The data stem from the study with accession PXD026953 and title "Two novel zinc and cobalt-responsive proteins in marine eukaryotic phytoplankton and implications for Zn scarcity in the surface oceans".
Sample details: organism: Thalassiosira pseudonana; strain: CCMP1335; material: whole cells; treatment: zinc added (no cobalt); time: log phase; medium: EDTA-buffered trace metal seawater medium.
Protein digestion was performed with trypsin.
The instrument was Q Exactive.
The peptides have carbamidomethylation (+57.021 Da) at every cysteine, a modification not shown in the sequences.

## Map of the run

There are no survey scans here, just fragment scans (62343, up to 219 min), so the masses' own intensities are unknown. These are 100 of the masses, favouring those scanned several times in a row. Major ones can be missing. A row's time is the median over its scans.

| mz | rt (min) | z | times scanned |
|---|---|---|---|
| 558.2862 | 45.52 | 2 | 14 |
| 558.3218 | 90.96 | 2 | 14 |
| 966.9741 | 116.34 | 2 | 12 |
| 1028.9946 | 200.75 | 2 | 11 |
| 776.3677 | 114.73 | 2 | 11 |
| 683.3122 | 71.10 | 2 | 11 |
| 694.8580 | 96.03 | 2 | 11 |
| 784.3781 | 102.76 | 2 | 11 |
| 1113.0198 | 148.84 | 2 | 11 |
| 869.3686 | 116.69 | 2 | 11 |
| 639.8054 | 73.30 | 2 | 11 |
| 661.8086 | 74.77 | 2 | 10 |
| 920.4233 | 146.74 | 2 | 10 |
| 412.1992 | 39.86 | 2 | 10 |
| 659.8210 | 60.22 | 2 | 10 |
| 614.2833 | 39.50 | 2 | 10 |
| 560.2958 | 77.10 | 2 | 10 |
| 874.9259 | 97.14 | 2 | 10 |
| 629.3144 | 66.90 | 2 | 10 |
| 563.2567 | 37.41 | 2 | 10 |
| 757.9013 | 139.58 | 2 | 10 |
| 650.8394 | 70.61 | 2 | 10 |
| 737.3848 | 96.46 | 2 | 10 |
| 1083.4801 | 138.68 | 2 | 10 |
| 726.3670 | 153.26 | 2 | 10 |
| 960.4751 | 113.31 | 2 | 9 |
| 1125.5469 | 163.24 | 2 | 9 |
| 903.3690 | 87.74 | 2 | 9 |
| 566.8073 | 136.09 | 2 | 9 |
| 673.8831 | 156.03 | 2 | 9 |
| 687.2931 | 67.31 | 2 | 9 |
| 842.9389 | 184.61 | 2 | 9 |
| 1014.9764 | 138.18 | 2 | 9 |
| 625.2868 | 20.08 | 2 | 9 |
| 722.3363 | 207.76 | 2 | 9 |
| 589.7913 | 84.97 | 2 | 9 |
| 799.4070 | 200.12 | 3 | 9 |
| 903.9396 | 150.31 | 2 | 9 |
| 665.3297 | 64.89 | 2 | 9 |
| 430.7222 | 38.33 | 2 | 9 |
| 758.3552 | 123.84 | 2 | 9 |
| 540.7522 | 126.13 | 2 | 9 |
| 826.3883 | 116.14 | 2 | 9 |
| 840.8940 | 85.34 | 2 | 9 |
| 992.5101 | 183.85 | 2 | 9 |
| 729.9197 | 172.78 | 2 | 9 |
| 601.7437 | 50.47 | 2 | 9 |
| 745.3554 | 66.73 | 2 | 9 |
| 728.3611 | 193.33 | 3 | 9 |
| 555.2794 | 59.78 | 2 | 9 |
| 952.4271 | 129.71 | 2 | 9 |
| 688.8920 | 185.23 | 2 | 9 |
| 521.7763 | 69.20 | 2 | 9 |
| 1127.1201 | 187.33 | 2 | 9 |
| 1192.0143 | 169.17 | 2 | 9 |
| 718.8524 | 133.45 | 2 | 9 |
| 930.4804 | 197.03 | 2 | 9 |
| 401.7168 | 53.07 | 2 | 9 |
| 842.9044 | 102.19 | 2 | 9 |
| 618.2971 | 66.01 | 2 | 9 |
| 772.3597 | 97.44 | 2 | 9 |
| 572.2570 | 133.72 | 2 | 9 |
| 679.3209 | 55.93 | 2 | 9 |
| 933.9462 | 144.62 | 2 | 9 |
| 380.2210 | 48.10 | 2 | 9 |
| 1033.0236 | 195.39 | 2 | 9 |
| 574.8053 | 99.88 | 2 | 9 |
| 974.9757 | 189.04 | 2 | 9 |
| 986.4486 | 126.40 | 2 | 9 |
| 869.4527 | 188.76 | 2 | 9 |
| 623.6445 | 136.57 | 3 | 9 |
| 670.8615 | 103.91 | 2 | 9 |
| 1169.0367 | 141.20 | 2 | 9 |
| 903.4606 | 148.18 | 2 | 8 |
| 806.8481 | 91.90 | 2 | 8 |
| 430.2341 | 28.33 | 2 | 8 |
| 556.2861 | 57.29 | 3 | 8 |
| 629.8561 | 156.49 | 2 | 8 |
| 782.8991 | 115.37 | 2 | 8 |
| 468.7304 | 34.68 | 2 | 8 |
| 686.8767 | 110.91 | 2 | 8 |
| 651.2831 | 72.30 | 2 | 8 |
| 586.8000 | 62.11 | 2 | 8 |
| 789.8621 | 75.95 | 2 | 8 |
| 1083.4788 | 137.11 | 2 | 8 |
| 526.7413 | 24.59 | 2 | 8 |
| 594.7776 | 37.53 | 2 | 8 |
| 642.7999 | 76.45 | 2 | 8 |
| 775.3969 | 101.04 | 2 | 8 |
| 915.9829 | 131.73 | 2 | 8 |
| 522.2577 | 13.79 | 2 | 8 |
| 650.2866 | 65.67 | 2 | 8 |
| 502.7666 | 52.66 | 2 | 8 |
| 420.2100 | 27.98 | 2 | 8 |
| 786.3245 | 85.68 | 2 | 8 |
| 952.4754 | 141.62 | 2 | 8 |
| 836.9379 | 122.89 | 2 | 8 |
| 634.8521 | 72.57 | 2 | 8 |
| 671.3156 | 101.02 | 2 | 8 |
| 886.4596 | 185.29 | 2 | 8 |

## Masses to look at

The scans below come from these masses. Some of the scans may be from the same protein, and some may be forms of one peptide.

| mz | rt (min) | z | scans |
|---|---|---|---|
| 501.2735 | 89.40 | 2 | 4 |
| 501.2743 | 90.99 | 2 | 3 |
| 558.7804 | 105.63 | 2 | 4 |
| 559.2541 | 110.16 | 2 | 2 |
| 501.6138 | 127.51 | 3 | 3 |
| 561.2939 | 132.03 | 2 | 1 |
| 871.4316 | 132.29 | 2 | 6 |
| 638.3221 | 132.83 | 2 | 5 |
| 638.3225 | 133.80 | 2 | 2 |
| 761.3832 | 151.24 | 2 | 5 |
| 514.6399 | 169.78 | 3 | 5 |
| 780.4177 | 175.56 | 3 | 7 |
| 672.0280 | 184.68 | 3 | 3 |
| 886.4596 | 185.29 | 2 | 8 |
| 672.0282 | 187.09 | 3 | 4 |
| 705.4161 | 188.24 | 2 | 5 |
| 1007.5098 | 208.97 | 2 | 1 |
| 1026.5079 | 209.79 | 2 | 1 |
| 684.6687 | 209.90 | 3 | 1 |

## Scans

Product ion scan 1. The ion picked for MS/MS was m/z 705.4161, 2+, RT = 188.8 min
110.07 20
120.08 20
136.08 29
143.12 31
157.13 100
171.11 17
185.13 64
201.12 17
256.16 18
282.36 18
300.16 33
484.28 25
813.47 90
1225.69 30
Assignments:
mz,ion
813.47,y7
1225.69,y11
185.13,b2 +AI
256.16,b3 +A
484.28,b5 +DL
157.13,a2
300.16,IAD internal
Best candidate: AIADLLPEIEVVK - 90%

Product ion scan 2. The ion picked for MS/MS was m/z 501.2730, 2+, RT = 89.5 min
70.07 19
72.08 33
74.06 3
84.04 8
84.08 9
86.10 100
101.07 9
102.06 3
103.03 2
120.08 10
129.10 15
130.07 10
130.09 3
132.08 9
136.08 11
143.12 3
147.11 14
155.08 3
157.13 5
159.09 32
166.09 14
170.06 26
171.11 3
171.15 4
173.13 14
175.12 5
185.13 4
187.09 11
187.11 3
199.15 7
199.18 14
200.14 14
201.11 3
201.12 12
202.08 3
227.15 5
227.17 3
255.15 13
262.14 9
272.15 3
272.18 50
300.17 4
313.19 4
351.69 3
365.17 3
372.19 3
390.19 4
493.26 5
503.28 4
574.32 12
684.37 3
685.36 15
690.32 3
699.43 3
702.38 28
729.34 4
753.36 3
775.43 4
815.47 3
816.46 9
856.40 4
Assignments:
mz,ion
147.11,y1 +K
262.14,y2 +D
390.19,y3 +Q
503.28,y4 +L
574.32,y5 +A
702.38,y6 +Q
351.69,y6++
815.47,y7 +I
300.17,b2 +WI
129.10,y1-H2O
130.09,y1-NH3
372.19,y3-H2O
684.37,y6-H2O
685.36,y6-NH3
272.18,a2
157.13,AL-CO internal
185.13,AL internal
313.19,IQA internal
84.04,imm(Q-NH3)
84.08,imm(K-NH3)
86.10,imm(L/I)
101.07,imm(Q)
159.09,imm(W)
Best candidate: WIQALQDK - 99%

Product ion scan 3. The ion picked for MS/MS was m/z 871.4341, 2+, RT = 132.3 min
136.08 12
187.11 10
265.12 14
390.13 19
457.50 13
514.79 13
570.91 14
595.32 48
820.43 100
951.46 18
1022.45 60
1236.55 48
Assignments:
mz,ion
595.32,y5
820.43,y7 +PQ
951.46,y8 +M
187.11,b2 +SV
Best candidate: SVTNFELMPQPPPER - 90%

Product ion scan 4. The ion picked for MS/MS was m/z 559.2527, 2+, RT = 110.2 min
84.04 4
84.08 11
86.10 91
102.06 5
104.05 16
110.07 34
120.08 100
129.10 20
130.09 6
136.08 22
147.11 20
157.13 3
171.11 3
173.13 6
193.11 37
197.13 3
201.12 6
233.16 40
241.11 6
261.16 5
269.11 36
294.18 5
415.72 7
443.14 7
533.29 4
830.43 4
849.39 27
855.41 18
Assignments:
mz,ion
147.11,y1 +K
294.18,y2 +F
849.39,y7
269.11,b2 +HM
129.10,y1-H2O
130.09,y1-NH3
241.11,a2
233.16,LF-CO internal
261.16,LF internal
443.14,PDDD internal
84.08,imm(K-NH3)
86.10,imm(L/I)
104.05,imm(M)
110.07,imm(H)
120.08,imm(F)
Best candidate: HMPDDDLFK - 90%

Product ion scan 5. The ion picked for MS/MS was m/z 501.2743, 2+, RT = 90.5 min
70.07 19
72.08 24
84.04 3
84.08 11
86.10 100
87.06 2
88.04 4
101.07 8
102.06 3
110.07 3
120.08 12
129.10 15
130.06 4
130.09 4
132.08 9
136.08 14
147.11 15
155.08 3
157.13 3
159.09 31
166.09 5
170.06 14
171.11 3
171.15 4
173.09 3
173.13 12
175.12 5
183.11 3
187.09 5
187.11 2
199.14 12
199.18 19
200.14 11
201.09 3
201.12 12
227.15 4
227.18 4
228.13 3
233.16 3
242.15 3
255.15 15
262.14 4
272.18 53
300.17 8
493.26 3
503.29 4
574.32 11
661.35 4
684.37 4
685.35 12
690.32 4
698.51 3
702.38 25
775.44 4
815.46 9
Same precursor as scan 2. Recurring here: scan 2's b2, y1, y2, y4, y5, y6 and y7.
Assignments:
mz,ion
147.11,y1 +K
262.14,y2 +D
503.29,y4 +LQ
574.32,y5 +A
702.38,y6 +Q
815.46,y7 +I
300.17,b2 +WI
129.10,y1-H2O
130.09,y1-NH3
684.37,y6-H2O
685.35,y6-NH3
272.18,a2
242.15,IQ internal
84.04,imm(Q-NH3)
84.08,imm(K-NH3)
86.10,imm(L/I)
88.04,imm(D)
101.07,imm(Q)
159.09,imm(W)
Best candidate: WIQALQDK - 99%

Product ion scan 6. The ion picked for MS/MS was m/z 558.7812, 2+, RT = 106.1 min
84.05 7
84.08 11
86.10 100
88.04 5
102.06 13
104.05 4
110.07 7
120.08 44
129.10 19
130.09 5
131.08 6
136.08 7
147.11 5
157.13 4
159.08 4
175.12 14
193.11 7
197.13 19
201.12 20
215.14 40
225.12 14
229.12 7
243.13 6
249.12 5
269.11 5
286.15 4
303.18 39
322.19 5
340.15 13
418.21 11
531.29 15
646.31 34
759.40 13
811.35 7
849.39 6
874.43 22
Assignments:
mz,ion
175.12,y1 +R
303.18,y2 +Q
418.21,y3 +D
531.29,y4 +L
646.31,y5 +D
759.40,y6 +L
874.43,y7 +D
243.13,b2 +EL
286.15,y2-NH3
225.12,b2-H2O
340.15,b3-H2O
102.06,a1
215.14,a2
201.12,LD-CO internal
229.12,LD internal
84.05,imm(E-H2O)
86.10,imm(L/I)
88.04,imm(D)
Best candidate: ELDLDLDQR - 99%

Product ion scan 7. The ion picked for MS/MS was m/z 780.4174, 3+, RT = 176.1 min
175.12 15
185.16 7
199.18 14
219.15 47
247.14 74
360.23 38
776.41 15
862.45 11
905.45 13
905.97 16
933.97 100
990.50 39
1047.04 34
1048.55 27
Assignments:
mz,ion
175.12,y1 +R
776.41,y13++
905.45,y16++ +SGN
933.97,y17++ +G
990.50,y18++ +I
1047.04,y19++ +L
247.14,b2 +FV
360.23,b3 +L
219.15,a2
Best candidate: FVLIGSGNPEEGELRPQLLDR - 90%

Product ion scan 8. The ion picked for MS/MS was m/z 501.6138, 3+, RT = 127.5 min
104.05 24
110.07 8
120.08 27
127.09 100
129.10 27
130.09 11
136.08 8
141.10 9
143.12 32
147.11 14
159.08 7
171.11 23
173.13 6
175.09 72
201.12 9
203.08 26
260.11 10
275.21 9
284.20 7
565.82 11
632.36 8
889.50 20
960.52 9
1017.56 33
Assignments:
mz,ion
147.11,y1 +K
275.21,y2 +K
632.36,y5 +DEL
889.50,y8 +GTV
1017.56,y10 +GA
565.82,y11++ +L
203.08,b2 +AM
260.11,b3 +G
129.10,y1-H2O
130.09,y1-NH3
175.09,a2
143.12,GL-CO internal
159.08,GT internal
171.11,GL internal
173.13,TV-CO internal
201.12,TV internal
284.20,GLL internal
104.05,imm(M)
Best candidate: AMGLLGAGTVDELKK - 99%

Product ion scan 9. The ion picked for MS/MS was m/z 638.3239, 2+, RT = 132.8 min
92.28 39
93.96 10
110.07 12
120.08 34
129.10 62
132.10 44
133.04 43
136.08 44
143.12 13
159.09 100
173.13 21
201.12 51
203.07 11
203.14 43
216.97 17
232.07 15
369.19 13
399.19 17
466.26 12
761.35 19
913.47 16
Assignments:
mz,ion
132.10,y1 +L
203.14,y2 +A
761.35,y7
201.12,b2 +LS
913.47,b8
369.19,b3-H2O
173.13,a2
203.07,SD internal
232.07,CA internal
399.19,PVSD internal
133.04,imm(C(cam))
159.09,imm(W)
Best candidate: LSWKPVSDCAL - 99%

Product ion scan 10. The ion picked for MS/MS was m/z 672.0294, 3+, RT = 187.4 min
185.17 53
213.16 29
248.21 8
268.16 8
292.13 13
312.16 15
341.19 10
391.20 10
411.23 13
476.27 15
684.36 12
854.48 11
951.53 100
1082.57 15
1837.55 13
Assignments:
mz,ion
341.19,y3 +HGK
684.36,y6 +LTE
854.48,y8 +GI
951.53,y9 +P
476.27,y9++
1082.57,y10 +M
213.16,b2 +IV
411.23,b4-H2O
185.17,a2
268.16,PGI internal
292.13,YQ internal
391.20,YQV internal
Best candidate: IVDTIYQVMPGILTEHGK - 90%

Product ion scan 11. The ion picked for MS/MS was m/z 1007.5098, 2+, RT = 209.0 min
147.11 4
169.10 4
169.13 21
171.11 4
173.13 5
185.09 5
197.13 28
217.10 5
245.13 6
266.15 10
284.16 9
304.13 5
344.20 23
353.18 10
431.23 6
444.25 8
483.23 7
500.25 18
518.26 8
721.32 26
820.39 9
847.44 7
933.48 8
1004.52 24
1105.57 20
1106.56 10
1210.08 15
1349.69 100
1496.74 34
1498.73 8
Assignments:
mz,ion
147.11,y1 +K
721.32,y6
820.39,y7 +V
933.48,y8 +I
1004.52,y9 +A
1105.57,y10 +T
1349.69,y12 +PF
1496.74,y13 +F
518.26,b5
217.10,b2-H2O
304.13,b3-H2O
500.25,b5-H2O
169.13,PV-CO internal
185.09,SP internal
197.13,PV internal
245.13,FP internal
266.15,SPV-H2O internal
284.16,SPV internal
344.20,PVF internal
431.23,SPVF internal
Best candidate: FSSPVFPFTAIVGQEEMK - 90%

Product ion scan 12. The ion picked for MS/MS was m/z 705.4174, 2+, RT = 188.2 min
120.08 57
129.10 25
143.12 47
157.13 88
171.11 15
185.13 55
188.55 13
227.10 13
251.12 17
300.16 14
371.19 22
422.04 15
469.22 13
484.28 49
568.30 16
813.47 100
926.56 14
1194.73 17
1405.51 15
Same precursor as scan 1. Recurring here: scan 1's b2, b5 and y7.
Assignments:
mz,ion
813.47,y7
926.56,y8 +L
185.13,b2 +AI
371.19,b4 +AD
484.28,b5 +L
129.10,y1-H2O
157.13,a2
227.10,PE internal
300.16,IAD internal
568.30,PEIEV internal
Best candidate: AIADLLPEIEVVK - 90%

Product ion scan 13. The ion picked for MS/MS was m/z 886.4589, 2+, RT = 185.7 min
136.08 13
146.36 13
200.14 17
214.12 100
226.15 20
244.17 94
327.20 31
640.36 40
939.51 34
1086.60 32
Assignments:
mz,ion
244.17,y2 +PK
640.36,y6
939.51,y9 +GEL
1086.60,y10 +F
214.12,b2 +VN
327.20,b3 +L
226.15,y2-H2O
Best candidate: VNLTEEFGELPDALPK - 90%

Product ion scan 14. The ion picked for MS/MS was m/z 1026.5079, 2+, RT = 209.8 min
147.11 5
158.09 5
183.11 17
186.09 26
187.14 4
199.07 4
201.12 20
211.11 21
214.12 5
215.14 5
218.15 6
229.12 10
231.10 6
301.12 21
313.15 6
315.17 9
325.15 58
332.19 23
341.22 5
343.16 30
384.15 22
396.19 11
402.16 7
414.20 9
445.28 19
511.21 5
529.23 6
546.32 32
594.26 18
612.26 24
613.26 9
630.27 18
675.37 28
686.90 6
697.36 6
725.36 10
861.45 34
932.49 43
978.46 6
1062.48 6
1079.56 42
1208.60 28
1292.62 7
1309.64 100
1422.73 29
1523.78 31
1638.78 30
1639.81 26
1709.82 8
Assignments:
mz,ion
147.11,y1 +K
218.15,y2 +A
332.19,y3 +N
445.28,y4 +L
546.32,y5 +T
675.37,y6 +E
861.45,y7 +W
932.49,y8 +A
1079.56,y9 +F
1208.60,y10 +E
1309.64,y11 +T
1422.73,y12 +I
1523.78,y13 +T
229.12,b2 +EV
343.16,b3 +N
414.20,b4 +A
529.23,b5 +D
630.27,b6 +T
1292.62,y11-NH3
211.11,b2-H2O
325.15,b3-H2O
396.19,b4-H2O
511.21,b5-H2O
612.26,b6-H2O
725.36,b7-H2O
201.12,a2
315.17,a3
158.09,NA-CO internal
186.09,NA internal
187.14,TI-CO internal
214.12,VN internal
215.14,TI internal
231.10,TE internal
301.12,NAD internal
402.16,NADT internal
Best candidate: EVNADTITEFAWETLNAK - 90%

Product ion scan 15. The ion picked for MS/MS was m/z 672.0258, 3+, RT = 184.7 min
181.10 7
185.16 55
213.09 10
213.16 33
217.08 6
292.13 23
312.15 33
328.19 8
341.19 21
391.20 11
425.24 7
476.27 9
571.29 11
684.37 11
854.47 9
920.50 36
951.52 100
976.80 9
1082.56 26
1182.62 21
The same precursor as scan 10, but 3 min earlier. Recurring here: scan 10's b2, y3, y6, y8, y9, y9++ and y10.
Assignments:
mz,ion
341.19,y3 +HGK
571.29,y5 +TE
684.37,y6 +L
854.47,y8 +GI
951.52,y9 +P
476.27,y9++
1082.56,y10 +M
213.16,b2 +IV
328.19,b3 +D
185.16,a2
217.08,DT internal
292.13,YQ internal
391.20,YQV internal
Best candidate: IVDTIYQVMPGILTEHGK - 90%

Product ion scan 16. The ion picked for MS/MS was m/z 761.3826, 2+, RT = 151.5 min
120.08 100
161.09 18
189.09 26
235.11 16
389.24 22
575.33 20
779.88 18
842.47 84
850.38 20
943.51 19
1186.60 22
Assignments:
mz,ion
389.24,y3 +LEK
575.33,y4 +W
842.47,y7 +PAV
943.51,y8 +T
1186.60,y10 +DQ
189.09,b2 +TS
161.09,a2
235.11,SF internal
120.08,imm(F)
Best candidate: TSFDQTPAVWLEK - 99%

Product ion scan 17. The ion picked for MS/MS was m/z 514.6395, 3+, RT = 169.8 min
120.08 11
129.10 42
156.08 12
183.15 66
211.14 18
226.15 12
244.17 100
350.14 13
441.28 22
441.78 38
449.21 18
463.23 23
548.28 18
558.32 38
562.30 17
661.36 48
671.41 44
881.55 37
Assignments:
mz,ion
244.17,y2 +PK
558.32,y5 +NSL
671.41,y6 +L
881.55,y8 +PL
441.28,y8++
211.14,b2 +LP
463.23,b4 +DH
562.30,b5 +V
661.36,b6 +V
129.10,y1-H2O
226.15,y2-H2O
183.15,a2
350.14,PDH internal
449.21,PDHV internal
548.28,PDHVV internal
Best candidate: LPDHVVPLLNSLPK - 99%

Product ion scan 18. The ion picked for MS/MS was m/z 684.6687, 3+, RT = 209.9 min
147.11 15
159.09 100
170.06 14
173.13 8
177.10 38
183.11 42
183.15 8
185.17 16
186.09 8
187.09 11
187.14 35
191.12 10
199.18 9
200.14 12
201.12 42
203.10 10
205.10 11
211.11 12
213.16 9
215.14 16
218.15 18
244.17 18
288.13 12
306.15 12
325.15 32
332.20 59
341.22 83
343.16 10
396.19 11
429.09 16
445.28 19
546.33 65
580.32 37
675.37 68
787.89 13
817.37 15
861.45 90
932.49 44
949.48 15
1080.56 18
Same neutral mass as scan 14, in a different charge state and at about the same time. Recurring here: scan 14's y1, y2, y3, y4, y5, y6, y7 and y8.
Assignments:
mz,ion
147.11,y1 +K
218.15,y2 +A
332.20,y3 +N
445.28,y4 +L
546.33,y5 +T
675.37,y6 +E
861.45,y7 +W
932.49,y8 +A
343.16,b3 +EVN
200.14,y2-H2O
211.11,b2-H2O
325.15,b3-H2O
396.19,b4-H2O
201.12,a2
186.09,NA internal
187.14,TI-CO internal
215.14,TI internal
159.09,imm(W)
Best candidate: EVNADTITEFAWETLNAK - 99%

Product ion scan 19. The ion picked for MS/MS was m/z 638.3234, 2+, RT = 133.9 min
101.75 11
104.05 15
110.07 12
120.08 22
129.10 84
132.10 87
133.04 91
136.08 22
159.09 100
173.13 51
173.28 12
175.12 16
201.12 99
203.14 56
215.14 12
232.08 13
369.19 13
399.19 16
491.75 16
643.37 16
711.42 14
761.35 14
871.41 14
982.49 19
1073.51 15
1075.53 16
Same precursor as scan 9. The peaks in common include that scan's b2, y1, y2 and y7.
Assignments:
mz,ion
132.10,y1 +L
203.14,y2 +A
761.35,y7
1075.53,y9 +WK
201.12,b2 +LS
711.42,b6
1073.51,b9 +SDC
369.19,b3-H2O
173.13,a2
232.08,CA internal
399.19,PVSD internal
133.04,imm(C(cam))
159.09,imm(W)
Best candidate: LSWKPVSDCAL - 99%

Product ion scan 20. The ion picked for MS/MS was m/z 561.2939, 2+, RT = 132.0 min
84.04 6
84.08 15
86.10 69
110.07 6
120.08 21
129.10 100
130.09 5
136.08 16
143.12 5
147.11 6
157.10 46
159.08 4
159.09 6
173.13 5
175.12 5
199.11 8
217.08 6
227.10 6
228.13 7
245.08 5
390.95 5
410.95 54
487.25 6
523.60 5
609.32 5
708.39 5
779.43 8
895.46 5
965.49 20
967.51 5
Assignments:
mz,ion
147.11,y1 +K
609.32,y5
708.39,y6 +V
779.43,y7 +A
965.49,y9 +AD
157.10,b2 +GV
228.13,b3 +A
130.09,y1-NH3
129.10,a2
84.08,imm(K-NH3)
86.10,imm(L/I)
136.08,imm(Y)
Best candidate: GVADAVDAYLK - 99%

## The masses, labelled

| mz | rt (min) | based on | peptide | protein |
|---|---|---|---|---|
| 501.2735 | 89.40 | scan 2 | WIQALQDK | CSN1 |
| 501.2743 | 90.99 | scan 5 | WIQALQDK | CSN1 |
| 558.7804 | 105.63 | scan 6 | ELDLDLDQR | gltD |
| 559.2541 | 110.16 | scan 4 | HMPDDDLFK | CSN1 |
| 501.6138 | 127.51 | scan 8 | AMGLLGAGTVDELKK | L-lactate dehydrogenase (B8BXJ5) |
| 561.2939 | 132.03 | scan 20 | GVADAVDAYLK | gltD |
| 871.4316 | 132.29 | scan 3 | SVTNFELMPQPPPER | gltD |
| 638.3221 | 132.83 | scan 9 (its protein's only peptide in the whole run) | LSWKPVSDCAL | Uncharacterized protein (B8CAR9) (rests on one peptide) |
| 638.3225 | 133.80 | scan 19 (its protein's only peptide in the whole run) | LSWKPVSDCAL | Uncharacterized protein (B8CAR9) (rests on one peptide) |
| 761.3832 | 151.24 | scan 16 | TSFDQTPAVWLEK | chlI |
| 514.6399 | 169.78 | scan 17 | LPDHVVPLLNSLPK | CSN1 |
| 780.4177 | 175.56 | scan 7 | FVLIGSGNPEEGELRPQLLDR | chlI |
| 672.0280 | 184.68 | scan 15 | IVDTIYQVMPGILTEHGK | CSN1 |
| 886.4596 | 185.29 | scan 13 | VNLTEEFGELPDALPK | RmlD-like substrate binding domain-containing protein (B8C3A1) |
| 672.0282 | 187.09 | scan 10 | IVDTIYQVMPGILTEHGK | CSN1 |
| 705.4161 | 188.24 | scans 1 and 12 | AIADLLPEIEVVK | chlI |
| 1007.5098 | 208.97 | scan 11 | FSSPVFPFTAIVGQEEMK | chlI |
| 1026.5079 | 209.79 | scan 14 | EVNADTITEFAWETLNAK | CSN1 |
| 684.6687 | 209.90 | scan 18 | EVNADTITEFAWETLNAK | CSN1 |

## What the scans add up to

- Scans 1, 7, 11, 12 and 16: 4 peptides of Mg-protoporphyrin IX chelatase (chlI, A0T0S0, Thalassiosira pseudonana). These scans cover residues 9-26, 57-69, 188-208 and 232-244 of its 353 residues.
- Scans 2, 4, 5, 10, 14, 15, 17 and 18: 5 peptides of Citrate synthase (CSN1, B8CEG2, Thalassiosira pseudonana). These scans cover residues 152-165, 314-321, 328-345 and 373-399 of its 473 residues.
- Scans 3, 6 and 20: 3 peptides of Glutamate synthase (gltD, B8C4A8, Thalassiosira pseudonana). These scans cover residues 272-286, 380-388 and 427-437 of its 463 residues.